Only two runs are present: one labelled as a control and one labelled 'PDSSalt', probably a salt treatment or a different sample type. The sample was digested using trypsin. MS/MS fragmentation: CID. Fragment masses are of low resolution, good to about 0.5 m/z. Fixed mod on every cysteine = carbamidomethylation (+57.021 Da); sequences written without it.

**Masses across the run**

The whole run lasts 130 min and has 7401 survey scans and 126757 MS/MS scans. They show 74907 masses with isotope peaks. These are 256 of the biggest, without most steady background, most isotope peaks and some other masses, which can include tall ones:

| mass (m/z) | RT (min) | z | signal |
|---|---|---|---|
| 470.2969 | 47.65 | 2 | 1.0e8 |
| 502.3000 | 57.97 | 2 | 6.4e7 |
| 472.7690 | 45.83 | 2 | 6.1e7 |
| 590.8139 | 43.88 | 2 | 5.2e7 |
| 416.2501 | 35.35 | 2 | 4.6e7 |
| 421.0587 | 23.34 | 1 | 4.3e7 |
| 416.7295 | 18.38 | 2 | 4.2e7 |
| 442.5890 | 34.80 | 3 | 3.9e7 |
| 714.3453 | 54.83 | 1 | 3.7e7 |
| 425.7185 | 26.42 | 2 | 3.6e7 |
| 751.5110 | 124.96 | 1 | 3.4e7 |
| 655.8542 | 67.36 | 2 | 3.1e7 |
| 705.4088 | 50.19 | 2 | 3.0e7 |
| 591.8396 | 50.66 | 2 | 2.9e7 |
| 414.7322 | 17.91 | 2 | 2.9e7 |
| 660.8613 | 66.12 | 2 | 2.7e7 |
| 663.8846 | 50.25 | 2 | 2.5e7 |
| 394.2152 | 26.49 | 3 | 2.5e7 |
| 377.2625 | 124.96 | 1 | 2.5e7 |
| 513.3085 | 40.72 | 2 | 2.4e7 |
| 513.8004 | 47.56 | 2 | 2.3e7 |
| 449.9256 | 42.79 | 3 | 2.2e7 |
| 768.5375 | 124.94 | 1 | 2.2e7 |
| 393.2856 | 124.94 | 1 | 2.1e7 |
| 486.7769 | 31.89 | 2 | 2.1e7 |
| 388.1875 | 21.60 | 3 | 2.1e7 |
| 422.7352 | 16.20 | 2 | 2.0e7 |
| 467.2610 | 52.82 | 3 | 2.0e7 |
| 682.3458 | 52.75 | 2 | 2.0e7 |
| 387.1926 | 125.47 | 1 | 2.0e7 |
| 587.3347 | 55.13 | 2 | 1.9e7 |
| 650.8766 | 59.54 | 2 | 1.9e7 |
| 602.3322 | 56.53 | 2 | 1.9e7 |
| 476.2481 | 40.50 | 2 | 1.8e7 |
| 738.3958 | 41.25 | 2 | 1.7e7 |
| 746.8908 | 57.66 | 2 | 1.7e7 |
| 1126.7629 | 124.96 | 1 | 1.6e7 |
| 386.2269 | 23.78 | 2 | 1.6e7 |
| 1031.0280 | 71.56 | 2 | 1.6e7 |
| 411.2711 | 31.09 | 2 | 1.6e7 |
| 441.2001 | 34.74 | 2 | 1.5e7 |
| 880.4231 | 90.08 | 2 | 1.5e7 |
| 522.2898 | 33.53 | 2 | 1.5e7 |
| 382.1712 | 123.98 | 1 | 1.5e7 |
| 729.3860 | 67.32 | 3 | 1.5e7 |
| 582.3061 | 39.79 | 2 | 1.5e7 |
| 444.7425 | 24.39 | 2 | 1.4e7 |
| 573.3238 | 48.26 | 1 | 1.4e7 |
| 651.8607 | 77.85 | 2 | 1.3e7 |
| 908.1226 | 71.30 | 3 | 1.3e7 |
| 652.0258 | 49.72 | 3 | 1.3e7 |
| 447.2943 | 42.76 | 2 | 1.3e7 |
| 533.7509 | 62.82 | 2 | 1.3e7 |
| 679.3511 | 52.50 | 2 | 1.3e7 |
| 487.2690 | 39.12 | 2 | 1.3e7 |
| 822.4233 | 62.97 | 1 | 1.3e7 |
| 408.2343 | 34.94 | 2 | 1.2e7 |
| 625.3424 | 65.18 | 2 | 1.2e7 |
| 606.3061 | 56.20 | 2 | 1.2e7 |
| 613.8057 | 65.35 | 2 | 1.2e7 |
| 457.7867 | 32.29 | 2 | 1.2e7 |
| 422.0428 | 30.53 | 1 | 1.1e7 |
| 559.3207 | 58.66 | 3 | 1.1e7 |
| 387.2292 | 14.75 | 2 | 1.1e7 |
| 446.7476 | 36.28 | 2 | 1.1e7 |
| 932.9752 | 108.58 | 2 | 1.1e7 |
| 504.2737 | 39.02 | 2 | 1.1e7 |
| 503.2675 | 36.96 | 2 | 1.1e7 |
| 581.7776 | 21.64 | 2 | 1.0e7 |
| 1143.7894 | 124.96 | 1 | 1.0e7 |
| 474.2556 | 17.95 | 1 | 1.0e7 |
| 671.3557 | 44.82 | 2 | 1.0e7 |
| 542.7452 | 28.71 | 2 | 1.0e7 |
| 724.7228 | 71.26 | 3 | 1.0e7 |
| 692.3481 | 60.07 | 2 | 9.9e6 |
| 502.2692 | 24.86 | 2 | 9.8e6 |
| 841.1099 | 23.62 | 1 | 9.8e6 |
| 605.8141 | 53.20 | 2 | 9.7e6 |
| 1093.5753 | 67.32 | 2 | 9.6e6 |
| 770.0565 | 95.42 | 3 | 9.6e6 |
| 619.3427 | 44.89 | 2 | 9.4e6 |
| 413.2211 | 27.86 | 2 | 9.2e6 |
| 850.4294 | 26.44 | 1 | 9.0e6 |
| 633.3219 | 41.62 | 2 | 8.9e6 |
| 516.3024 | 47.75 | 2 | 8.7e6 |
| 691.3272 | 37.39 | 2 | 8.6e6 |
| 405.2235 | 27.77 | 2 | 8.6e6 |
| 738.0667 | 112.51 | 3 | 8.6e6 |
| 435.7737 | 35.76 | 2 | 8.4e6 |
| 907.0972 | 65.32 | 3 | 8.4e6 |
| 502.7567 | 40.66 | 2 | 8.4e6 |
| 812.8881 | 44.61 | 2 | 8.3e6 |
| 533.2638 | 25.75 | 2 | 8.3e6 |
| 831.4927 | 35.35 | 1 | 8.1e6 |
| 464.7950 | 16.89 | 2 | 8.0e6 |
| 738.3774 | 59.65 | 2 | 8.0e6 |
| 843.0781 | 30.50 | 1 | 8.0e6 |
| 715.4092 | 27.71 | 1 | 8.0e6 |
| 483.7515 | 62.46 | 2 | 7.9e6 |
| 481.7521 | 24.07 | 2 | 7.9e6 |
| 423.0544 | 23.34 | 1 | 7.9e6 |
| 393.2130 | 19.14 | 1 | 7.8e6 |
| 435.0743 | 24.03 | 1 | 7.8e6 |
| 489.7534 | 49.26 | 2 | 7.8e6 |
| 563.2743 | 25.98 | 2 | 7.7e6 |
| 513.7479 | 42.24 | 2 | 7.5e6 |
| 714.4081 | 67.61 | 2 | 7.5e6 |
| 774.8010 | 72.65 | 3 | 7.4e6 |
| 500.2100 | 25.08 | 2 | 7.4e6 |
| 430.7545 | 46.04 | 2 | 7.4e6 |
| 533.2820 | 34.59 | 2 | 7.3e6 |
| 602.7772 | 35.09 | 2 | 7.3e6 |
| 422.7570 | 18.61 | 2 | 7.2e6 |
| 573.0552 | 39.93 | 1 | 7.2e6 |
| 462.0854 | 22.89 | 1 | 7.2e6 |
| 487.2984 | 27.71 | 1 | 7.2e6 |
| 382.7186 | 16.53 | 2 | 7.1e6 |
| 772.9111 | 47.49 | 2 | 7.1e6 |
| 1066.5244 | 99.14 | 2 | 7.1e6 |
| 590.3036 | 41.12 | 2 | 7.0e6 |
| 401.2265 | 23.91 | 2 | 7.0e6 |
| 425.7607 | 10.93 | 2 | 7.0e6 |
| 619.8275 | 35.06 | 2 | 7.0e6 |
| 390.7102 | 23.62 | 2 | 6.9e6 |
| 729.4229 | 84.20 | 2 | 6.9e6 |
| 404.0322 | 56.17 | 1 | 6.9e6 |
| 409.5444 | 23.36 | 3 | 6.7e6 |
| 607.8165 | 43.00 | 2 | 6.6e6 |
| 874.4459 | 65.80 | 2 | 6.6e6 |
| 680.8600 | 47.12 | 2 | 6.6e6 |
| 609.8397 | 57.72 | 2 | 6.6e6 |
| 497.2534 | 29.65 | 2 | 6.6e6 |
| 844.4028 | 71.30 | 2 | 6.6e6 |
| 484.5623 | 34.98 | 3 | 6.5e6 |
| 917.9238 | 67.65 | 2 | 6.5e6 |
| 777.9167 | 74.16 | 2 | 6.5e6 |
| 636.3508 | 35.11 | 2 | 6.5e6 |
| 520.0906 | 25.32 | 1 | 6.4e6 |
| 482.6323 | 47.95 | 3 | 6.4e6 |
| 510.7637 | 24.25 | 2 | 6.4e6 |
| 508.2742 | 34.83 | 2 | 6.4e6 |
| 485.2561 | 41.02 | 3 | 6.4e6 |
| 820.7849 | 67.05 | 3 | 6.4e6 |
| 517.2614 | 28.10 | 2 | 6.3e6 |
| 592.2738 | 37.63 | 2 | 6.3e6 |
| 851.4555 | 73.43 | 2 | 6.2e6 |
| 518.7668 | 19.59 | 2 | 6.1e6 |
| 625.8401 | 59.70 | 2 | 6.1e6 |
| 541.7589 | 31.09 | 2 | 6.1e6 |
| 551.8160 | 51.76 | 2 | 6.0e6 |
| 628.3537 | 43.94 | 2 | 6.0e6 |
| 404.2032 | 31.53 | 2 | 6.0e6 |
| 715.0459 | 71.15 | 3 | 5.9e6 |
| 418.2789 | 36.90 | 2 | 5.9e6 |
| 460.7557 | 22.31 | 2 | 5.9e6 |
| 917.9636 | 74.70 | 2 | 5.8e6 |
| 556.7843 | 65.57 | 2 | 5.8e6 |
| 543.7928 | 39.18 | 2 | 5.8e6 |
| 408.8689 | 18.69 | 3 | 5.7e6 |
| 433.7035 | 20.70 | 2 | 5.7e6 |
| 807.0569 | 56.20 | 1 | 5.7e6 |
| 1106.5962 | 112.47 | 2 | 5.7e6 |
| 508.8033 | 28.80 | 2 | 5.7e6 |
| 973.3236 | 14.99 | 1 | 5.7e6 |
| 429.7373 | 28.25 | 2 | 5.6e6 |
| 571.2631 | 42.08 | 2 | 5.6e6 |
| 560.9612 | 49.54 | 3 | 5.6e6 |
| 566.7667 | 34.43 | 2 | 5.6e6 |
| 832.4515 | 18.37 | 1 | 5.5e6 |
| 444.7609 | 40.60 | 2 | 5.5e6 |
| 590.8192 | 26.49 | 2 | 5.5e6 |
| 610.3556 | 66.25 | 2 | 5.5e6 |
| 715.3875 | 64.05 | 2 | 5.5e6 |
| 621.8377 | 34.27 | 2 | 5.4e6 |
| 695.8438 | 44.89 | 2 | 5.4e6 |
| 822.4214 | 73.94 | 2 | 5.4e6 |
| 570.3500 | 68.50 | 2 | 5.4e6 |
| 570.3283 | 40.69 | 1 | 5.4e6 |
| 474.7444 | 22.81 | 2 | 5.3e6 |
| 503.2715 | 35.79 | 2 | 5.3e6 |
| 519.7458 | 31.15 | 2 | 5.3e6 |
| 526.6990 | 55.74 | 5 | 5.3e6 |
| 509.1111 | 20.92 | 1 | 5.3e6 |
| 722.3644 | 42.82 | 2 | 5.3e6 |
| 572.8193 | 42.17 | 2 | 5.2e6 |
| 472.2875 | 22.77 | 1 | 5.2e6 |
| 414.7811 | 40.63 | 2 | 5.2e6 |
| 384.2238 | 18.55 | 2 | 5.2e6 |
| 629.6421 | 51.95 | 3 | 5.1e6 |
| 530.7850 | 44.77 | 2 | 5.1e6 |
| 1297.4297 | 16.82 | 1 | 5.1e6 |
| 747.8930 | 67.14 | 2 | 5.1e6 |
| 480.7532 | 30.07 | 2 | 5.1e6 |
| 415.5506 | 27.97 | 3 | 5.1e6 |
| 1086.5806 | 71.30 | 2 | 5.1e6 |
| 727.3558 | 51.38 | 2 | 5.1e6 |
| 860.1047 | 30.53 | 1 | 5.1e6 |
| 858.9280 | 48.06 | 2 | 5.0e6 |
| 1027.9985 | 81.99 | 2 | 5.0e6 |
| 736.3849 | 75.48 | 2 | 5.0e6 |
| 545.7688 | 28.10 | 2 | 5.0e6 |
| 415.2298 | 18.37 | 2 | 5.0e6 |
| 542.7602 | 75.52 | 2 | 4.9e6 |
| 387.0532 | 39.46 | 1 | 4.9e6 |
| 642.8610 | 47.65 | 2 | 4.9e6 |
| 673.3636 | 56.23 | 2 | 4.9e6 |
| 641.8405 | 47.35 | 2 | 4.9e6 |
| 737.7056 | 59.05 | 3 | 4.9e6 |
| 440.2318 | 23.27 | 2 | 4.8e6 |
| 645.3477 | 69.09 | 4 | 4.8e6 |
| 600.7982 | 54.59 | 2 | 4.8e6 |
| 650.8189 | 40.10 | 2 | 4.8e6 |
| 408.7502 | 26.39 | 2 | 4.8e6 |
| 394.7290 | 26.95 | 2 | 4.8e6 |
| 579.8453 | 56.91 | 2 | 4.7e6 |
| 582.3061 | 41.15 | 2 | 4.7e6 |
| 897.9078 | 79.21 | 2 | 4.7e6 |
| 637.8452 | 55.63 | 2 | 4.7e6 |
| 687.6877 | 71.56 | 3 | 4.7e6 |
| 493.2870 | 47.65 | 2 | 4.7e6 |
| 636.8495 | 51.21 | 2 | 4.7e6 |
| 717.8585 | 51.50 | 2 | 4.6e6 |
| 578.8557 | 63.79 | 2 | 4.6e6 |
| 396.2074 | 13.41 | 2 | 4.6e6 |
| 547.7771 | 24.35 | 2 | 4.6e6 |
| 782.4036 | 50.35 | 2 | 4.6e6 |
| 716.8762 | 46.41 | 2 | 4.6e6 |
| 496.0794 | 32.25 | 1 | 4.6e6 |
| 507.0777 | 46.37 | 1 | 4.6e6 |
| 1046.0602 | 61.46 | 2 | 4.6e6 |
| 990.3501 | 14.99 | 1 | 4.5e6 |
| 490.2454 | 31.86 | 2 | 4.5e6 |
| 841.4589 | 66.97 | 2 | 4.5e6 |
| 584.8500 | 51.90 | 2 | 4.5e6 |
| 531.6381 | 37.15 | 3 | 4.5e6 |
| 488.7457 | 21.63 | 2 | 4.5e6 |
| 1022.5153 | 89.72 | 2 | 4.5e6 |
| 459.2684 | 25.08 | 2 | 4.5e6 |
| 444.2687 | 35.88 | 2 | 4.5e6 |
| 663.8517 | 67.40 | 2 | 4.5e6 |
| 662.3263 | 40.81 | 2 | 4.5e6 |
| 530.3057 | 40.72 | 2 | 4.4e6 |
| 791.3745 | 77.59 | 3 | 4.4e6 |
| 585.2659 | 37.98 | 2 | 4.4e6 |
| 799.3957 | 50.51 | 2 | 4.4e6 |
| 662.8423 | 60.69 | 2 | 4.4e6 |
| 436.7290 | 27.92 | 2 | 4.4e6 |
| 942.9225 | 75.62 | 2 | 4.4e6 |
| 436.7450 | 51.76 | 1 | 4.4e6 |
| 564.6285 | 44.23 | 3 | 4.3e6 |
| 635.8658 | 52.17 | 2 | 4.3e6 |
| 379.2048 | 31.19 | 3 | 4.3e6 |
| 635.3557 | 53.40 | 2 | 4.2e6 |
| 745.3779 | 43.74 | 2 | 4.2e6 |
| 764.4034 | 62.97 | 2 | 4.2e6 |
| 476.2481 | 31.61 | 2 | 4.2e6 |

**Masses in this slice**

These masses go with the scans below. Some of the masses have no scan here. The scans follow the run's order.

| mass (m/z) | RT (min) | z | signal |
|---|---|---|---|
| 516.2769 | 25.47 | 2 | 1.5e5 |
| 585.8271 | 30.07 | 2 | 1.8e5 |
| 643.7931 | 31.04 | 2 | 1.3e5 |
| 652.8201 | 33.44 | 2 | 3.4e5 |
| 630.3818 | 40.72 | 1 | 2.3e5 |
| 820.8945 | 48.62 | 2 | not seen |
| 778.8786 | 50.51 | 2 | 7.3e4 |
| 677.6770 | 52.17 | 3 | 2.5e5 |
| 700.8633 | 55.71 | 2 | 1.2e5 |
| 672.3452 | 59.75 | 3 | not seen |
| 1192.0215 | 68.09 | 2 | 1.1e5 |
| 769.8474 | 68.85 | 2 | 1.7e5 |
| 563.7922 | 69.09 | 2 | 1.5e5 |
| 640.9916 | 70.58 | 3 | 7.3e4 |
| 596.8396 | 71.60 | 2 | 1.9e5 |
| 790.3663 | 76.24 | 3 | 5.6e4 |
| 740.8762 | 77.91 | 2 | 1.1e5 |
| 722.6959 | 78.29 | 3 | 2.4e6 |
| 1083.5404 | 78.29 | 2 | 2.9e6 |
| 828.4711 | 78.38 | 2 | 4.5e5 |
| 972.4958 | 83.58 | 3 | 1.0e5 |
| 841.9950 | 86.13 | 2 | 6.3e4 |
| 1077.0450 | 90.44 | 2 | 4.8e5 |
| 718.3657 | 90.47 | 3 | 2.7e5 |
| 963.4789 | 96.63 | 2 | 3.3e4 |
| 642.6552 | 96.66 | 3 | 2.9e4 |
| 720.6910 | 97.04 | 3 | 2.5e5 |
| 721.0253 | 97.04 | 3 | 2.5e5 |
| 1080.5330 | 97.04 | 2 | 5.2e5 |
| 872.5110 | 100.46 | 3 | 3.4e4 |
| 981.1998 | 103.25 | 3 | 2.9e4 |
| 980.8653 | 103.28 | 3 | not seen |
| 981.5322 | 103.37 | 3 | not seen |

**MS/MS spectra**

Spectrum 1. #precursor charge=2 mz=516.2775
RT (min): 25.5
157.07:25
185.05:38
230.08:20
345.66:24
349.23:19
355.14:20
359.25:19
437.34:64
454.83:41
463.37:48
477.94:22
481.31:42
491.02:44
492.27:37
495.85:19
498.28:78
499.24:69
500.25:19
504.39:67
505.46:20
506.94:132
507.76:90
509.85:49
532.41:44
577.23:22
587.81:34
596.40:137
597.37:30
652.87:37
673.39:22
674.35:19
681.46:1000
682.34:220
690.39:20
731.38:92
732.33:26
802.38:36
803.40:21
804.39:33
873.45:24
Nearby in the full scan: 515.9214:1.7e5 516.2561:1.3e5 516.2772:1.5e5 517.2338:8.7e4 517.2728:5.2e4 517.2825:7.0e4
Proposed sequence: SAAAGDTVLAR
Posterior probability: 99%
Alternatives: none in contention
Fragment ions: 157.07 [y1-H2O]; 230.08 [b3]; 359.25 [y3]; 437.34 [y9^2]; 506.94 [precursor-H2O^2]; 673.39 [b8]; 731.38 [y7]; 732.33 [y7 13C]; 802.38 [y8]; 803.40 [y8 13C]; 873.45 [y9]

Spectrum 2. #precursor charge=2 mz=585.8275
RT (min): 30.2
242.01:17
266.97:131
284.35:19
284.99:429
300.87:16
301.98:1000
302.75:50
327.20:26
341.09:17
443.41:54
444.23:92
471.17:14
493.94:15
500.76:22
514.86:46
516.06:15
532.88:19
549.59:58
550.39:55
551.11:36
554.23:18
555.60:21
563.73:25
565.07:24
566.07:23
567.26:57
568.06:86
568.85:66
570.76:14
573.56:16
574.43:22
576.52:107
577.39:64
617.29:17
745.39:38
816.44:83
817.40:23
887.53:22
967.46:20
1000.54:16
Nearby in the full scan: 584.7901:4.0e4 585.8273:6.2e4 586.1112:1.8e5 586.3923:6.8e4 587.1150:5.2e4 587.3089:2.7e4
Proposed sequence: VAAIAQNEGLGK
Posterior probability: 90%
Alternatives: none in contention
Fragment ions: 327.20 [a4]; 500.76 [y10^2]; 576.52 [precursor-H2O^2]; 745.39 [y7]; 816.44 [y8]; 817.40 [y8 13C]; 967.46 [b10]

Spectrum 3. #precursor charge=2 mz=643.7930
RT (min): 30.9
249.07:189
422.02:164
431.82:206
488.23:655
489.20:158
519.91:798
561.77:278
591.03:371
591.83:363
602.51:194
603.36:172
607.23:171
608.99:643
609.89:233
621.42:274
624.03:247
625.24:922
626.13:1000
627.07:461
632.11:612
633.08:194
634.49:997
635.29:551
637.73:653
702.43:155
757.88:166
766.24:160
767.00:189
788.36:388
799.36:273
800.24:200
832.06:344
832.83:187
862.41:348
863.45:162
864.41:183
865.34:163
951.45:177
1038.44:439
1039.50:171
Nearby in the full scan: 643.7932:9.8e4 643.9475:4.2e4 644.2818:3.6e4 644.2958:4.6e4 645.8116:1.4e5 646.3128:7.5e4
Proposed sequence: TFSYYHPESR
Posterior probability: 99%
Alternatives: none in contention
Fragment ions: 249.07 [b2]; 488.23 [y4]; 489.20 [y4 13C]; 519.91 [y8^2]; 607.23 [y5-H2O]; 625.24 [y5]; 634.49 [precursor-H2O^2]; 788.36 [y6]; 799.36 [b6]; 951.45 [y7]; 1038.44 [y8]; 1039.50 [y8 13C]

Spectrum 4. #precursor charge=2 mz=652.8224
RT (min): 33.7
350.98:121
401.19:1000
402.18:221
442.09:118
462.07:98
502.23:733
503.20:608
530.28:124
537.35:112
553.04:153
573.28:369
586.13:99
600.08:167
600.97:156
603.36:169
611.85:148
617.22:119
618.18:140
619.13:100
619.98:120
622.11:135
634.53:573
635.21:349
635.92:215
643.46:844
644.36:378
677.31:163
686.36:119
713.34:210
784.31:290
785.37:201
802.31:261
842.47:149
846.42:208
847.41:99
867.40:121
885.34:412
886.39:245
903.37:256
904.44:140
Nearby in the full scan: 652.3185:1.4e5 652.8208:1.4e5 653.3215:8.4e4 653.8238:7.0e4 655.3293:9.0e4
Proposed sequence: ETVQCLATPER isolated at M+1
Posterior probability: 90%
Alternatives: none in contention
Fragment ions: 401.19 [y3]; 402.18 [y3 13C]; 502.23 [y4]; 537.35 [y9^2]; 573.28 [y5]; 618.18 [b5]; 643.46 [precursor-H2O^2]; 686.36 [y6]; 713.34 [b6-H2O]; 784.31 [b7-H2O]; 802.31 [b7]; 846.42 [y7]; 847.41 [y7 13C]; 903.37 [b8]; 904.44 [b8 13C]

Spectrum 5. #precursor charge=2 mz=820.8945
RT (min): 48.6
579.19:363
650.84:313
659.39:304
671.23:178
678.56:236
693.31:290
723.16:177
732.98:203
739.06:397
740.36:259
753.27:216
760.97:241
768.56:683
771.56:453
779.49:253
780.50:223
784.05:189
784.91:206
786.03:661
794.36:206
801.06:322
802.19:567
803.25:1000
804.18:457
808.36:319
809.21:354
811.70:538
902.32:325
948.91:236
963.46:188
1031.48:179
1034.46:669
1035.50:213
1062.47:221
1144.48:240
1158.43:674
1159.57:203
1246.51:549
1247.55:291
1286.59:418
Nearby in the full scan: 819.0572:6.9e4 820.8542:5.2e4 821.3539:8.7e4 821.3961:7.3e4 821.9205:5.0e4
Proposed sequence: LAAVQGYEMVSTDEK
Posterior probability: 90%
Alternatives: none in contention
Fragment ions: 579.19 [y5]; 693.31 [y12^2]; 809.21 [y7]; 811.70 [precursor-H2O^2]; 963.46 [b9]; 1062.47 [b10]; 1158.43 [y10]; 1159.57 [y10 13C]; 1286.59 [y11]

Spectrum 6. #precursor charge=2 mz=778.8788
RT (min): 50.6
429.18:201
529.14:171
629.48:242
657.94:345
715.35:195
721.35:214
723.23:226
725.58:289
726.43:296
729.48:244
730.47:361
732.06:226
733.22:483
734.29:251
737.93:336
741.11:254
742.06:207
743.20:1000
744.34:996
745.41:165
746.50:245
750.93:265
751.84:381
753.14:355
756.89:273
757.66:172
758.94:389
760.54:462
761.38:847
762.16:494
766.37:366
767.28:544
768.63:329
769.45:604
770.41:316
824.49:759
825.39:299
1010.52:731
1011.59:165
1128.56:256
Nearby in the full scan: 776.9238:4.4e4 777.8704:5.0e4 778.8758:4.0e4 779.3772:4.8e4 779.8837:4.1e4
Proposed sequence: CGETVWPGIQPGAGK
Posterior probability: 60%
Alternatives: none in contention
Fragment ions: 429.18 [y5]; 529.14 [b5-H2O]; 715.35 [b6-H2O]; 733.22 [b6]; 734.29 [b6 13C]; 824.49 [y9]; 825.39 [y9 13C]; 1010.52 [y10]; 1011.59 [y10 13C]; 1128.56 [b10]

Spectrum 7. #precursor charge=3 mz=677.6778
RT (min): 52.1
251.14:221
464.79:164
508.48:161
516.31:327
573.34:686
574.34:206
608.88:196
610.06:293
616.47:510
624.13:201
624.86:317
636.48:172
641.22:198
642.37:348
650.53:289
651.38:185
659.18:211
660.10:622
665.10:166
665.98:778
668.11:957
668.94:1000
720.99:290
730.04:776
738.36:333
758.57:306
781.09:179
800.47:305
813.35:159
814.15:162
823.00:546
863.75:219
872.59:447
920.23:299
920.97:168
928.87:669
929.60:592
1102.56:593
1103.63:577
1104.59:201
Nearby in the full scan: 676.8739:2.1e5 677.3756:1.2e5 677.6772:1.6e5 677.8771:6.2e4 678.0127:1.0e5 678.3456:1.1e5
Proposed sequence: CKPNTIVDSSENLGEVLR
Posterior probability: 99%
Alternatives: none in contention
Fragment ions: 464.79 [b8^2]; 508.48 [b9^2]; 516.31 [y4]; 573.34 [y5]; 574.34 [y5 13C]; 610.06 [y11^2]; 616.47 [b11^2]; 650.53 [y12-H2O^2]; 659.18 [y12^2]; 720.99 [b13-H2O^2]; 730.04 [b13^2]; 758.57 [b14^2]; 800.47 [y7]; 813.35 [b7]; 814.15 [b15-H2O^2]; 823.00 [b15^2]; 872.59 [b16^2]; 920.23 [b17-H2O^2]; 928.87 [b17^2]; 929.60 [y8]; 1102.56 [b10]

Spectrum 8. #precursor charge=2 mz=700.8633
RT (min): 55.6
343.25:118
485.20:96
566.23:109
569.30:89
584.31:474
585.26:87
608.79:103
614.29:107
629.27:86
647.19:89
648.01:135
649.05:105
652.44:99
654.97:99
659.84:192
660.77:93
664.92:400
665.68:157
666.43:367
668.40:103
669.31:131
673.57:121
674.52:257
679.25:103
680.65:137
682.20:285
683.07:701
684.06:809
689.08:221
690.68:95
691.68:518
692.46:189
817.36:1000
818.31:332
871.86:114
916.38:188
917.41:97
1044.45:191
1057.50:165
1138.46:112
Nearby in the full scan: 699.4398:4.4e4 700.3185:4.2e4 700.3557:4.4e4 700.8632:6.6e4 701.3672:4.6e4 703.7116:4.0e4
Proposed sequence: AITAQVPDIMGER
Posterior probability: 90%
Alternatives: none in contention
Fragment ions: 485.20 [b5]; 566.23 [b6-H2O]; 584.31 [b6]; 585.26 [b6 13C]; 608.79 [y11^2]; 691.68 [precursor-H2O^2]; 817.36 [y7]; 818.31 [y7 13C]; 916.38 [y8]; 917.41 [y8 13C]; 1044.45 [y9]

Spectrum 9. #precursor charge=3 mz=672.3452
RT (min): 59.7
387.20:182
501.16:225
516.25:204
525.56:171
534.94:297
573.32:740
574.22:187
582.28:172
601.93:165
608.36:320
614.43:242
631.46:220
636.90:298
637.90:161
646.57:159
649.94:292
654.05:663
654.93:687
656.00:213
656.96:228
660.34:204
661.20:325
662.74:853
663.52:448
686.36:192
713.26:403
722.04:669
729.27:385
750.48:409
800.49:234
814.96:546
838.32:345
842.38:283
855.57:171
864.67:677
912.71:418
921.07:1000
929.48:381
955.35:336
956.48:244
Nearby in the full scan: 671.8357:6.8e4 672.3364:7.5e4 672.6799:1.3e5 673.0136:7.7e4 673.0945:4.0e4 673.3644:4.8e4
Proposed sequence: CKPNTIVDSAENLGEVLR
Posterior probability: 99%
Alternatives: none in contention
Fragment ions: 387.20 [y3]; 501.16 [y9^2]; 516.25 [y4]; 534.94 [b10-H2O^2]; 573.32 [y5]; 574.22 [y5 13C]; 601.93 [y11^2]; 608.36 [b11^2]; 686.36 [y6]; 722.04 [b13^2]; 750.48 [b14^2]; 800.49 [y7]; 814.96 [b15^2]; 864.67 [b16^2]; 921.07 [b17^2]; 929.48 [y8]

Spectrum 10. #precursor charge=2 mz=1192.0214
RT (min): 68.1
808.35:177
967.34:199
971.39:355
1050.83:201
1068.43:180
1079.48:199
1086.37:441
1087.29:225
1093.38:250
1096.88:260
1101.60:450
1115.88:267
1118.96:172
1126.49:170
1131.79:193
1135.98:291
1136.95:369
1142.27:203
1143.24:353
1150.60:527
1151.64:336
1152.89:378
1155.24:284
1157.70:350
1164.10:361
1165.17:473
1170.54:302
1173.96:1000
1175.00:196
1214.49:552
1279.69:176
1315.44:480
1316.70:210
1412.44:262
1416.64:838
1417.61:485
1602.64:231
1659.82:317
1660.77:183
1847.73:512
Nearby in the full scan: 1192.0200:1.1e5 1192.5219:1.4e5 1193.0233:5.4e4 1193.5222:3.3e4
Proposed sequence: YTVGDTSGWTTGADYTTWASDK
Posterior probability: 90%
Alternatives: none in contention
Fragment ions: 808.35 [y7]; 967.34 [b9]; 971.39 [y8]; 1068.43 [b10]; 1086.37 [y9]; 1087.29 [y9 13C]; 1157.70 [y10]; 1214.49 [y11]; 1279.69 [b13-H2O]; 1315.44 [y12]; 1412.44 [b14]; 1416.64 [y13]; 1417.61 [y13 13C]; 1602.64 [y14]; 1659.82 [y15]; 1660.77 [y15 13C]; 1847.73 [y17]

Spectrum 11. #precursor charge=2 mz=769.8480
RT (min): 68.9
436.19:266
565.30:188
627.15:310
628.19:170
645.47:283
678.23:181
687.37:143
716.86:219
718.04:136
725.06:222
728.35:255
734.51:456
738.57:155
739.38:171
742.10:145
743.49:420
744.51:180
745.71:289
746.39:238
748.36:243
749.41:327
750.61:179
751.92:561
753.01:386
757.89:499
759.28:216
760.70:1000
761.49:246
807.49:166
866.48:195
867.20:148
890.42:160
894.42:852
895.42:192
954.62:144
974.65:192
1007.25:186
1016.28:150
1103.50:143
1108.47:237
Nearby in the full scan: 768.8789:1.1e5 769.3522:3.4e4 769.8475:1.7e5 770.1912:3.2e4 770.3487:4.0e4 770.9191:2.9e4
Proposed sequence: DDAETISELESMAK
Posterior probability: 99%
Alternatives: none in contention
Fragment ions: 436.19 [y4]; 565.30 [y5]; 627.15 [b6-H2O]; 628.19 [b6-H2O 13C]; 645.47 [b6]; 678.23 [y6]; 760.70 [precursor-H2O^2]; 807.49 [y7]; 894.42 [y8]; 895.42 [y8 13C]; 1103.50 [b10]; 1108.47 [y10]

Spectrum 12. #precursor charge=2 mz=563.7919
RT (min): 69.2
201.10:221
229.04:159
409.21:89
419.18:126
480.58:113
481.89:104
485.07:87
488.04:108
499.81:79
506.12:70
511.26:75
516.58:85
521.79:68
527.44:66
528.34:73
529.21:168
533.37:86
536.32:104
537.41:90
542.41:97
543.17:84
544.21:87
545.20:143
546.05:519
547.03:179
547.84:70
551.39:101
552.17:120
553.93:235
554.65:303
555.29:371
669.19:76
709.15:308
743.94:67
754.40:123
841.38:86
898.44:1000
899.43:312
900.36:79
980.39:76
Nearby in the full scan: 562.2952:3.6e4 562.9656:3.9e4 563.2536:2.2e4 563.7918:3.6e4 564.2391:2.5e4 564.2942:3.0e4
Proposed sequence: DLGSDFFVVK
Posterior probability: 99%
Alternatives: none in contention
Fragment ions: 201.10 [a2]; 229.04 [b2]; 488.04 [b5]; 506.12 [y9^2]; 554.65 [precursor-H2O^2]; 754.40 [y6]; 841.38 [y7]; 898.44 [y8]; 899.43 [y8 13C]; 980.39 [b9]

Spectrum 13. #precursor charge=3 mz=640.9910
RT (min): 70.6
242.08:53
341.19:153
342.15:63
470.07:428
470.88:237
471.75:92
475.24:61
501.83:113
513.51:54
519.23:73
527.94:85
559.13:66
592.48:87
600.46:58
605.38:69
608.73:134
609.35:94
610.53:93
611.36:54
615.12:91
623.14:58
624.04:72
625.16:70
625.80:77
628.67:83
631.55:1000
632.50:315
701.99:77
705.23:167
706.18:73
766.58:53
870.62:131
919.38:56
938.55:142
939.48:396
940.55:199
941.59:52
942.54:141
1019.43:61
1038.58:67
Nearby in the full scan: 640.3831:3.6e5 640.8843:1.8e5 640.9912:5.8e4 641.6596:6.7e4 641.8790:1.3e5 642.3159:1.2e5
Proposed sequence: GSNLHPLLGIDVWEHAY
Posterior probability: 85%
Alternatives: none in contention
Fragment ions: 242.08 [b3-NH3]; 501.83 [b10^2]; 519.23 [y4]; 608.73 [b12^2]; 701.99 [b13^2]; 705.23 [y5]; 706.18 [y5 13C]; 870.62 [b16^2]; 919.38 [y7]

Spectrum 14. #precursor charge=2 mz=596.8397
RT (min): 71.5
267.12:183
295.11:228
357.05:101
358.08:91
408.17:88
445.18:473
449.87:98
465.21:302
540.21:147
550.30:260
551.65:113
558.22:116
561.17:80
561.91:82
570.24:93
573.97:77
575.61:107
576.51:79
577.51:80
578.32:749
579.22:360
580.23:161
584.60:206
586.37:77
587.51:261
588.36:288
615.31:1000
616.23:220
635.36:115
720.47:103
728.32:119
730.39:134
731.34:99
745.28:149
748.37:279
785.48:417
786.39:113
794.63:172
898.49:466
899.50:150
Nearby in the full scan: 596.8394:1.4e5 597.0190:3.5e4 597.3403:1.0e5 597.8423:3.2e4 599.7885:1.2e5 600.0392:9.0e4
Proposed sequence: FFLGIGLPGSGK
Posterior probability: 99%
Alternatives: none in contention
Fragment ions: 267.12 [a2]; 295.11 [b2]; 408.17 [b3]; 445.18 [y5]; 449.87 [y10^2]; 465.21 [b4]; 550.30 [a5]; 558.22 [y6]; 578.32 [b5]; 579.22 [b5 13C]; 615.31 [y7]; 616.23 [y7 13C]; 635.36 [b6]; 728.32 [y8]; 730.39 [b7-H2O]; 748.37 [b7]; 785.48 [y9]; 786.39 [y9 13C]; 898.49 [y10]; 899.50 [y10 13C]

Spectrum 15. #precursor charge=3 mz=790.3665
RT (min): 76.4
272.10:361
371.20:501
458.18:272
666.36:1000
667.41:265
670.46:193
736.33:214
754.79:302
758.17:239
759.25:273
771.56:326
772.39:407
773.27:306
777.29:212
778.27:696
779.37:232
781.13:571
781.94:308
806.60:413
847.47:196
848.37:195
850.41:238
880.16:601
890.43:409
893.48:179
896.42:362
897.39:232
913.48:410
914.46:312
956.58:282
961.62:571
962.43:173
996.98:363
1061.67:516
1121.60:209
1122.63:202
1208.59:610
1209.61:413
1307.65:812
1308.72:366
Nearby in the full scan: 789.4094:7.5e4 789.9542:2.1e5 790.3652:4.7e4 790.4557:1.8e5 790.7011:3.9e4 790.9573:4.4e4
Proposed sequence: SCEAYFGN[Deamidated]GFSHLVEVLPEGR
Posterior probability: 70%
Alternatives: none in contention
Fragment ions: 458.18 [y4]; 670.46 [y6]; 736.33 [b13^2]; 758.17 [b6]; 778.27 [y14^2]; 806.60 [y15^2]; 850.41 [b15^2]; 880.16 [y16^2]; 956.58 [b17^2]; 961.62 [y17^2]; 996.98 [y18^2]; 1061.67 [y19^2]

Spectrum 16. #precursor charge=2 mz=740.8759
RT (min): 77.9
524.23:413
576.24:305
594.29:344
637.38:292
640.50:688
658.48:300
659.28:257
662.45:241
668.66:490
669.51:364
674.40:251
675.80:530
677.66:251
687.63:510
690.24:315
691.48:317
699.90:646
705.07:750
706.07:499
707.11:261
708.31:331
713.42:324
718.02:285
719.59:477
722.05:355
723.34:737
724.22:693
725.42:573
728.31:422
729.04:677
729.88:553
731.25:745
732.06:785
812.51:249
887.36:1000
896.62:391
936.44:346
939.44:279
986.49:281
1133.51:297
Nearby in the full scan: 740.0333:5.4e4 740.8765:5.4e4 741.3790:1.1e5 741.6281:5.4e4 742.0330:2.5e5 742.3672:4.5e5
Proposed sequence: SLFFVYSLDYAR
Posterior probability: 99%
Alternatives: none in contention
Fragment ions: 524.23 [y4]; 576.24 [b5-H2O]; 594.29 [b5]; 637.38 [y5]; 732.06 [precursor-H2O^2]; 887.36 [y7]; 939.44 [b8-H2O]; 986.49 [y8]; 1133.51 [y9]

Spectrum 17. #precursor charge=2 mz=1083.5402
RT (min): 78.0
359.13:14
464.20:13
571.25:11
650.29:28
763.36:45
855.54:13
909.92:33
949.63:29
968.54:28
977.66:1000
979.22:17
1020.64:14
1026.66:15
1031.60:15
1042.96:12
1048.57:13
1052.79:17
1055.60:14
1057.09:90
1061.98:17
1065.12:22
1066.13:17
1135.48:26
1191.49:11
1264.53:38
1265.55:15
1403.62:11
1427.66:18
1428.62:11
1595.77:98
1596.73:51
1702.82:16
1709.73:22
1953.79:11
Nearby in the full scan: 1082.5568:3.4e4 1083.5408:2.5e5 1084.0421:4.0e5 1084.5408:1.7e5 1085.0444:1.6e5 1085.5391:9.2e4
Proposed sequence: LVPFNPAYEDASVLWTESK
Posterior probability: 99%
Alternatives: none in contention
Fragment ions: 464.20 [y4]; 571.25 [b5]; 763.36 [y6]; 949.63 [y8]; 968.54 [y17-H2O^2]; 977.66 [y17^2]; 1135.48 [y10]; 1264.53 [y11]; 1265.55 [y11 13C]; 1403.62 [b13]; 1595.77 [y14]; 1596.73 [y14 13C]; 1702.82 [b15]; 1709.73 [y15]

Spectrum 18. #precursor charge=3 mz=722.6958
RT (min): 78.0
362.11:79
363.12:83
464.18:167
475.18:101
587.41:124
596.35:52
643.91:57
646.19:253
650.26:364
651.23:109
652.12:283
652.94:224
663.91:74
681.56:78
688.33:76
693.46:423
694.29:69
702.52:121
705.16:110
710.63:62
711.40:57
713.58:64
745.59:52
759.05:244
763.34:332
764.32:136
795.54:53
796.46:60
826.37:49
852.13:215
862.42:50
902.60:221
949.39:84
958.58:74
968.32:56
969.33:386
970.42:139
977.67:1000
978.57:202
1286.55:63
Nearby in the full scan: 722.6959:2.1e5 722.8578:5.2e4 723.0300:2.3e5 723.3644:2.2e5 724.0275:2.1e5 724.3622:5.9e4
The same neutral mass as scan 17, at another charge and at about the same time. The peaks in common include scan 17's y4, y6, y8 and y17^2.
Proposed sequence: LVPFNPAYEDASVLWTESK
Posterior probability: 90%
Alternatives: none in contention
Fragment ions: 363.12 [y3]; 464.18 [y4]; 475.18 [y8^2]; 643.91 [b12-H2O^2]; 650.26 [y5]; 651.23 [y5 13C]; 693.46 [b13-H2O^2]; 702.52 [b13^2]; 759.05 [b14^2]; 763.34 [y6]; 764.32 [y6 13C]; 852.13 [b15^2]; 862.42 [y7]; 902.60 [b16^2]; 949.39 [y8]; 968.32 [y17-H2O^2]; 977.67 [y17^2]; 1286.55 [b12-H2O]

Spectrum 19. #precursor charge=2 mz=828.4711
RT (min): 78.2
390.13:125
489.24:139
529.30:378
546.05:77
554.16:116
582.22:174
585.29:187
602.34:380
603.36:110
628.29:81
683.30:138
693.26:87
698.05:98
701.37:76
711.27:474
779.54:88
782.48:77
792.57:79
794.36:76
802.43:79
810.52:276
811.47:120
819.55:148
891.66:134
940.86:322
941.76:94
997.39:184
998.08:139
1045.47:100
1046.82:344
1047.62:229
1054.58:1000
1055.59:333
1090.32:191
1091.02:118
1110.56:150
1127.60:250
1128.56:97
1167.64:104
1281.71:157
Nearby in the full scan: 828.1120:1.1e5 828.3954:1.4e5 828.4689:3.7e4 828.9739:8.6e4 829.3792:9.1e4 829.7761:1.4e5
Proposed sequence: NFLNLPSEIVPATLK
Posterior probability: 90%
Alternatives: none in contention
Fragment ions: 489.24 [b4]; 529.30 [y5]; 585.29 [b5-NH3]; 602.34 [b5]; 603.36 [b5 13C]; 628.29 [y6]; 698.05 [y13^2]; 819.55 [precursor-H2O^2]; 1054.58 [y10]; 1055.59 [y10 13C]; 1110.56 [b10-NH3]; 1127.60 [b10]; 1128.56 [b10 13C]; 1167.64 [y11]; 1281.71 [y12]

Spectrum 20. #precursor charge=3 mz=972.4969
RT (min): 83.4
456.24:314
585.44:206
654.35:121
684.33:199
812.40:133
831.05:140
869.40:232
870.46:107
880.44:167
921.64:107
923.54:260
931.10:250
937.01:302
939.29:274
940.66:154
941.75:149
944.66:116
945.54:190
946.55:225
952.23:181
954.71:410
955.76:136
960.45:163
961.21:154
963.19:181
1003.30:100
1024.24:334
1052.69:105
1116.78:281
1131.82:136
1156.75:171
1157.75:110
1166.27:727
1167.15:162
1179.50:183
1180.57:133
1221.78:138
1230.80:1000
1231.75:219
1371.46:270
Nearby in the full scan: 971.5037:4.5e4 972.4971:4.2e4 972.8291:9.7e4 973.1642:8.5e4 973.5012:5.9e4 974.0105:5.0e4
Proposed sequence: DLDAVDGGAHLDSPLALVTDAGQVEPLAR
Posterior probability: 90%
Alternatives: none in contention
Fragment ions: 456.24 [y4]; 585.44 [y5]; 684.33 [y6]; 812.40 [y7]; 831.05 [b17^2]; 869.40 [y8 or y17^2]; 880.44 [b18^2]; 931.10 [b19^2]; 1024.24 [b21^2]; 1052.69 [b22^2]; 1116.78 [b23^2]; 1166.27 [b24^2]; 1179.50 [b12]; 1180.57 [b12 13C]; 1221.78 [b25-H2O^2]; 1230.80 [b25^2]; 1371.46 [b28^2]

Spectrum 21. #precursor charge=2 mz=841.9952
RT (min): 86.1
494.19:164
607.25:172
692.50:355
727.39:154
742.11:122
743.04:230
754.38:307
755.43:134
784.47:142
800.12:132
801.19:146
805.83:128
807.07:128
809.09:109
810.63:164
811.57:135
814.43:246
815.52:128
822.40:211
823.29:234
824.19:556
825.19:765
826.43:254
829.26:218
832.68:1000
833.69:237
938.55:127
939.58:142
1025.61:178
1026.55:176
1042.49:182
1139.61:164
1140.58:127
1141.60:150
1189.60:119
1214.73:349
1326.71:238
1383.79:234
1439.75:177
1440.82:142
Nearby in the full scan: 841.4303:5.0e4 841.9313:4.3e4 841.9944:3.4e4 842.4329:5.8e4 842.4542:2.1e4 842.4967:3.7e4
Proposed sequence: AQLGVGAFADALLVIPK
Posterior probability: 90%
Alternatives: none in contention
Fragment ions: 727.39 [b8-NH3]; 832.68 [precursor-H2O^2]; 939.58 [y9]; 1139.61 [y11-H2O]; 1140.58 [y11-H2O 13C]; 1214.73 [y12]; 1326.71 [b14]; 1439.75 [b15]; 1440.82 [b15 13C]

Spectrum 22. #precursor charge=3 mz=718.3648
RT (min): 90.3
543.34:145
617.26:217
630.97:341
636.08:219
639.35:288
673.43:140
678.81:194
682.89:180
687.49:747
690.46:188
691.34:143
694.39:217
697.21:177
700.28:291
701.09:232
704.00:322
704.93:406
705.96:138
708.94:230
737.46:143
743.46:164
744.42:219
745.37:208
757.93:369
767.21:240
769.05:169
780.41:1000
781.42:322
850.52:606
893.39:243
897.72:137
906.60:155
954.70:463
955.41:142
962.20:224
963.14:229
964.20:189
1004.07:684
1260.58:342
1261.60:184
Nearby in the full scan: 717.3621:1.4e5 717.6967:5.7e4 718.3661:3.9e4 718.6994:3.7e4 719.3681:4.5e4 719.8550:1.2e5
Proposed sequence: LLDPSLQCADFIYEELVK
Posterior probability: 90%
Alternatives: none in contention
Fragment ions: 617.26 [y5]; 630.97 [b11^2]; 639.35 [b6]; 687.49 [b12^2]; 757.93 [y12^2]; 769.05 [b13^2]; 780.41 [y6]; 781.42 [y6 13C]; 893.39 [y7]; 906.60 [y15^2]; 954.70 [b16^2]; 1004.07 [b17^2]; 1260.58 [b11]; 1261.60 [b11 13C]

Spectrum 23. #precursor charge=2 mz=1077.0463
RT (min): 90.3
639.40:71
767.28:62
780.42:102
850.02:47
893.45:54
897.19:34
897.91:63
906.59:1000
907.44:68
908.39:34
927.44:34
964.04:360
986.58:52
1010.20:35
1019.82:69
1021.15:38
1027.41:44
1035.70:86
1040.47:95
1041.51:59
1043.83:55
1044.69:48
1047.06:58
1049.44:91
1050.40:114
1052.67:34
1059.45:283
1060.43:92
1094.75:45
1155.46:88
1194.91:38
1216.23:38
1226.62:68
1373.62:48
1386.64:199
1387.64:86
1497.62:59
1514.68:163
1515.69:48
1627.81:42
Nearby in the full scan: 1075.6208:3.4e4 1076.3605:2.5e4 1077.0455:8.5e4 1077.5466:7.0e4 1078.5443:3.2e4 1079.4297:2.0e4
Same neutral mass as scan 22, at another charge and at about the same time. The peaks in common include scan 22's b6, y6, y7 and y15^2.
Proposed sequence: LLDPSLQCADFIYEELVK
Posterior probability: 99%
Alternatives: none in contention
Fragment ions: 639.40 [b6]; 767.28 [b7]; 780.42 [y6]; 893.45 [y7]; 906.59 [y15^2]; 927.44 [b8]; 964.04 [y16^2]; 1040.47 [y8]; 1041.51 [y8 13C]; 1155.46 [y9]; 1226.62 [y10]; 1373.62 [b12]; 1386.64 [y11]; 1387.64 [y11 13C]; 1497.62 [y12-NH3]; 1514.68 [y12]; 1515.69 [y12 13C]; 1627.81 [y13]

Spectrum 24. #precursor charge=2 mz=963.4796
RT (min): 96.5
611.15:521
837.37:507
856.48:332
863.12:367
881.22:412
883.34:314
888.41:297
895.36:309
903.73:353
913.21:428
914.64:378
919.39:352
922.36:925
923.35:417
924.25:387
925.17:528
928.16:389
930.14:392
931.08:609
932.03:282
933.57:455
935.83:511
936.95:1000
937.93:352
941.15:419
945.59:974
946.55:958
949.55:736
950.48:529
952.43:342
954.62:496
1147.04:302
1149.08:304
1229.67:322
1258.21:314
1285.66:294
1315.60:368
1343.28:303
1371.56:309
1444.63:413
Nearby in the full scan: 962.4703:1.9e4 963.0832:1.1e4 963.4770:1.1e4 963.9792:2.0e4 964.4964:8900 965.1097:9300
Proposed sequence: DVLDEATTMILLESYGR
Posterior probability: 90%
Alternatives: none in contention
Fragment ions: 611.15 [y5]; 837.37 [y7]; 856.48 [y15^2]; 950.48 [y8]; 954.62 [precursor-H2O^2]; 1315.60 [b12]; 1444.63 [b13]

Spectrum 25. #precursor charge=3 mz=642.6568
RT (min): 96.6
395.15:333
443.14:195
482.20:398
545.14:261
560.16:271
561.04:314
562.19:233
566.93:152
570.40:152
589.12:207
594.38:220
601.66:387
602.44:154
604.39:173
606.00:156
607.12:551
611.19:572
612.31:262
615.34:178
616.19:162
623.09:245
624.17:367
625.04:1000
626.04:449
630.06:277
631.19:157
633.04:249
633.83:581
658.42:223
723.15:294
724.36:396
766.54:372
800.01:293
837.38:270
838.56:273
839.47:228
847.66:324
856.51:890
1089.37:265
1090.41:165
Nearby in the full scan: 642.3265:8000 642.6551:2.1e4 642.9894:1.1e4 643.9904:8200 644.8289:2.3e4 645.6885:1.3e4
The same neutral mass as scan 24, in a different charge state and at about the same time. Recurring here: that scan's y5, y7 and y15^2.
Proposed sequence: DVLDEATTMILLESYGR
Posterior probability: 99%
Alternatives: none in contention
Fragment ions: 395.15 [y3]; 443.14 [b4]; 482.20 [y4]; 545.14 [b10^2]; 601.66 [b11^2]; 611.19 [y5]; 612.31 [y5 13C]; 658.42 [b12^2]; 723.15 [b13^2]; 724.36 [y6]; 766.54 [b14^2]; 800.01 [y14^2]; 837.38 [y7]; 847.66 [b15^2 or y15-H2O^2]; 856.51 [y15^2]; 1089.37 [b10]; 1090.41 [b10 13C]

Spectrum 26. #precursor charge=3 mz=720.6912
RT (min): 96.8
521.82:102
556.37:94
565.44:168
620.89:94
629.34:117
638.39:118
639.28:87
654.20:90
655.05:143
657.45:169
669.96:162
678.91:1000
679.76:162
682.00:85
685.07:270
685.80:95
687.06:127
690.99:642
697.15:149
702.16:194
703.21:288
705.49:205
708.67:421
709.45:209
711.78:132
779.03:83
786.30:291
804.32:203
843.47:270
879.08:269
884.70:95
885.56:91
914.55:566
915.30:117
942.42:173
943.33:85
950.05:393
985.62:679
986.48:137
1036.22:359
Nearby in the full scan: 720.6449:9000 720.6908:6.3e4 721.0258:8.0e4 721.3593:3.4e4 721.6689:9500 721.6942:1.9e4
Proposed sequence: NLICTLQQASQVAEEAAAATA
Posterior probability: 60%
Alternatives: none in contention
Fragment ions: 565.44 [b10^2]; 629.34 [b11^2]; 678.91 [b12^2]; 779.03 [b14^2]; 804.32 [y9]; 843.47 [b7 or b15^2]; 879.08 [b16^2]; 914.55 [b17^2]; 950.05 [b18^2]; 985.62 [b19^2]; 1036.22 [b20^2]

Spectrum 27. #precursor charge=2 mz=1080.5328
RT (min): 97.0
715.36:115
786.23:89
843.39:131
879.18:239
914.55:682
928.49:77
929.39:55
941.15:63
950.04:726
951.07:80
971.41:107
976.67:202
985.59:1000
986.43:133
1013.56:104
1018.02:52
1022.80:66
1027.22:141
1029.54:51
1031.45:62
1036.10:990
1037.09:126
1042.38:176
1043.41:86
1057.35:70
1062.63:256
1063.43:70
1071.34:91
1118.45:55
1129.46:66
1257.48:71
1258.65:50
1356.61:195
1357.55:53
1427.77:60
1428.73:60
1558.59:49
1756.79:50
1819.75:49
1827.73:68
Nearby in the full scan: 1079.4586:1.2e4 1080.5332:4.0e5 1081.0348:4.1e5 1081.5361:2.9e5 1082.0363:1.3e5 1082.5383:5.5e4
Proposed sequence: NLICTLQQASQVAEEAAAATA
Posterior probability: 99%
Alternatives: none in contention
Fragment ions: 715.36 [b6]; 786.23 [y9-H2O]; 843.39 [b7]; 971.41 [b8]; 1013.56 [y11-H2O]; 1031.45 [y11]; 1042.38 [b9]; 1043.41 [b9 13C]; 1071.34 [precursor-H2O^2]; 1118.45 [y12]; 1129.46 [b10]; 1257.48 [b11]; 1258.65 [b11 13C]; 1356.61 [b12]; 1357.55 [b12 13C]; 1558.59 [y16]; 1756.79 [b16]; 1819.75 [y18]; 1827.73 [b17]

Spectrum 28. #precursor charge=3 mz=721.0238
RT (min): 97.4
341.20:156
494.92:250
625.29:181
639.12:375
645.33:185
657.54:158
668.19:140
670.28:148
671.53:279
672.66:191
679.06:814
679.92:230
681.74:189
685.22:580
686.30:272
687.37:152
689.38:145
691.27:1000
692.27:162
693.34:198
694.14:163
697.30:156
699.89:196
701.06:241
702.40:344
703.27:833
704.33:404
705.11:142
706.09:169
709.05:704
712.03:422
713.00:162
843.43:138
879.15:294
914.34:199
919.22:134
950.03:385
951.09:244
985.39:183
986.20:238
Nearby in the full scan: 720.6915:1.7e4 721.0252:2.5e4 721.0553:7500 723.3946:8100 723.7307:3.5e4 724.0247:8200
Proposed sequence: NLICTLQQASQVAEEAAAATA isolated at M+1
Posterior probability: 55%
Alternatives: none in contention
Fragment ions: 341.20 [b3]; 679.06 [b12^2]; 697.30 [b6-H2O]; 843.43 [b7 or b15^2]; 879.15 [b16^2]; 914.34 [b17^2]; 950.03 [b18^2]; 985.39 [b19^2]

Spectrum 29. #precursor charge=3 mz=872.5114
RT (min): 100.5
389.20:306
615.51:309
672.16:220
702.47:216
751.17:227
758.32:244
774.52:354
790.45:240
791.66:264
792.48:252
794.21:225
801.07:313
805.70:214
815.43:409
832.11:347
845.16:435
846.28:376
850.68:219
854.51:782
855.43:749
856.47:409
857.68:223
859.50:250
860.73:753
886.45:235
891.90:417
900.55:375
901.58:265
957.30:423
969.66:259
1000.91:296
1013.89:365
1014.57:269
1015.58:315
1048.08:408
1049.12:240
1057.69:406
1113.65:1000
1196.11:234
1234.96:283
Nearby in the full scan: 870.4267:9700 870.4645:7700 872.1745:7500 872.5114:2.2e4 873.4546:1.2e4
Proposed sequence: HVLLLDPILGTGNSAVQAISLLLEK isolated at M+1
Posterior probability: 90%
Alternatives: none in contention
Fragment ions: 389.20 [y3]; 615.51 [b12^2 or y5]; 672.16 [b13^2]; 702.47 [y6]; 801.07 [y16^2 or b16^2]; 815.43 [y7]; 886.45 [y8]; 900.55 [b18^2]; 957.30 [b19^2]; 1000.91 [b20^2]; 1014.57 [y9 or b9]; 1048.08 [b21-H2O^2]; 1113.65 [y10]; 1234.96 [b24^2]

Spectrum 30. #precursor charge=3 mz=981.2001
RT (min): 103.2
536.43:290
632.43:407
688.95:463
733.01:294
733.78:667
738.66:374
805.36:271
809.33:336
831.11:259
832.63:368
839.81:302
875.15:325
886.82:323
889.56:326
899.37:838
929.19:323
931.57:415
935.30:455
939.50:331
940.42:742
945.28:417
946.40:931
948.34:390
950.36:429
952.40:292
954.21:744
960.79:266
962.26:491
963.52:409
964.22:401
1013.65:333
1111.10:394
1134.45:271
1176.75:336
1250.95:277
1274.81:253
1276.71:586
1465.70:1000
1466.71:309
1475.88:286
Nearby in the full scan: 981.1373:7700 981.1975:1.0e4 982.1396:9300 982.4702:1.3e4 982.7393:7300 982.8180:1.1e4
Proposed sequence: unknown

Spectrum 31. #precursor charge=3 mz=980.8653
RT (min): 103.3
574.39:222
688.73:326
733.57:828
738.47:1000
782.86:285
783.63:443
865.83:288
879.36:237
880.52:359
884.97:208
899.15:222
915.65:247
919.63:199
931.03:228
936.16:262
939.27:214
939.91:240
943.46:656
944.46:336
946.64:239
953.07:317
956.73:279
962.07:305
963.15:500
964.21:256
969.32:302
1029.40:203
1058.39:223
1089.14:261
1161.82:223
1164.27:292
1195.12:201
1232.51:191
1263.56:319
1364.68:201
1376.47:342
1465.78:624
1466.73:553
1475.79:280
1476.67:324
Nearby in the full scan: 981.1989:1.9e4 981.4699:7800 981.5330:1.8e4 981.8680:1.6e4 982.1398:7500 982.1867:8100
Proposed sequence: NYLQDQLLGFALVPLPDVVAAEGGTLAR
Posterior probability: 60%
Alternatives: none in contention
Fragment ions: 574.39 [y6]; 733.57 [y15^2]; 738.47 [b13^2]; 782.86 [y16^2]; 944.46 [y10]; 1263.56 [b11]; 1465.78 [y15]; 1466.73 [y15 13C]; 1475.79 [b13]

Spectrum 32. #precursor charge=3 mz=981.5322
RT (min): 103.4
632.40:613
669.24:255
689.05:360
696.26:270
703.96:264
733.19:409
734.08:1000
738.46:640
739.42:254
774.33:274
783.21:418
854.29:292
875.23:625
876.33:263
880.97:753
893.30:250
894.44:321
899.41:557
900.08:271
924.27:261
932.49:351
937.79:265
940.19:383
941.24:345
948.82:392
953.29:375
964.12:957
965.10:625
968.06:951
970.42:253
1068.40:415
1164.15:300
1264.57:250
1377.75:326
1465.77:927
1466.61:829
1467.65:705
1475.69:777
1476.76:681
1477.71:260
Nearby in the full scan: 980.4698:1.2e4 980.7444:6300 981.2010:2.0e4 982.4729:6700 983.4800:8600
Proposed sequence: NYLQDQLLGFALVPLPDVVAAEGGTLAR isolated at M+2
Posterior probability: 35%
Alternatives: N[Deamidated]YLQDQLLGFALVPLPDVVAAEGGTLAR isolated at M+1 - 10%
The extra dalton could be deamidation or an isotope peak.
Fragment ions for the leading candidate: 733.19 [y15^2]; 774.33 [y8]; 783.21 [y16^2]; 875.23 [y18^2 or b7]; 948.82 [y19^2]; 970.42 [b8-H2O]; 1465.77 [y15]; 1466.61 [y15 13C]; 1475.69 [b13]; 1476.76 [b13 13C]

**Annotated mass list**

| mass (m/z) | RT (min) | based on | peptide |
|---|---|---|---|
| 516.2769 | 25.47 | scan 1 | SAAAGDTVLAR |
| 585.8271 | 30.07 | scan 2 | VAAIAQNEGLGK |
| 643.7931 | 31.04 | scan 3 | TFSYYHPESR |
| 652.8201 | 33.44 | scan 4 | ETVQCLATPER isolated at M+1 |
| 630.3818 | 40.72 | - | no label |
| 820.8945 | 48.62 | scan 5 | LAAVQGYEMVSTDEK |
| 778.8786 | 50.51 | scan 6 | CGETVWPGIQPGAGK (uncertain) |
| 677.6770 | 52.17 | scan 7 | CKPNTIVDSSENLGEVLR |
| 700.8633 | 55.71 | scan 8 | AITAQVPDIMGER |
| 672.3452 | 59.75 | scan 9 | CKPNTIVDSAENLGEVLR |
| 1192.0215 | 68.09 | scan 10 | YTVGDTSGWTTGADYTTWASDK |
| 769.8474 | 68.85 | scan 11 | DDAETISELESMAK |
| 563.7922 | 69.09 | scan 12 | DLGSDFFVVK |
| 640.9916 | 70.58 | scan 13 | GSNLHPLLGIDVWEHAY |
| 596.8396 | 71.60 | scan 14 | FFLGIGLPGSGK |
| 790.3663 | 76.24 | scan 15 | SCEAYFGN[Deamidated]GFSHLVEVLPEGR (uncertain) |
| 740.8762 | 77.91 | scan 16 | SLFFVYSLDYAR |
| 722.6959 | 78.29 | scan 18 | LVPFNPAYEDASVLWTESK |
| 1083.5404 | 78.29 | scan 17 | LVPFNPAYEDASVLWTESK |
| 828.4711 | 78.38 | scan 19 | NFLNLPSEIVPATLK |
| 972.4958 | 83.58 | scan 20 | DLDAVDGGAHLDSPLALVTDAGQVEPLAR |
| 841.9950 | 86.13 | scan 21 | AQLGVGAFADALLVIPK |
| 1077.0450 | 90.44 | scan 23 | LLDPSLQCADFIYEELVK |
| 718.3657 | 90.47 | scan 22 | LLDPSLQCADFIYEELVK |
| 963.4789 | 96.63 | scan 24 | DVLDEATTMILLESYGR |
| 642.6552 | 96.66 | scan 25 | DVLDEATTMILLESYGR |
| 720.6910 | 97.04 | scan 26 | NLICTLQQASQVAEEAAAATA (uncertain) |
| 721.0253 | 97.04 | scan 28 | NLICTLQQASQVAEEAAAATA isolated at M+1 (uncertain) |
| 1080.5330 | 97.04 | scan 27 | NLICTLQQASQVAEEAAAATA |
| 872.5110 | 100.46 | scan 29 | HVLLLDPILGTGNSAVQAISLLLEK isolated at M+1 |
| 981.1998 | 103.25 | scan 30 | no label |
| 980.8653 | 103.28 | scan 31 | NYLQDQLLGFALVPLPDVVAAEGGTLAR (uncertain) |
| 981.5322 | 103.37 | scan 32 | NYLQDQLLGFALVPLPDVVAAEGGTLAR isolated at M+2 (only a guess) |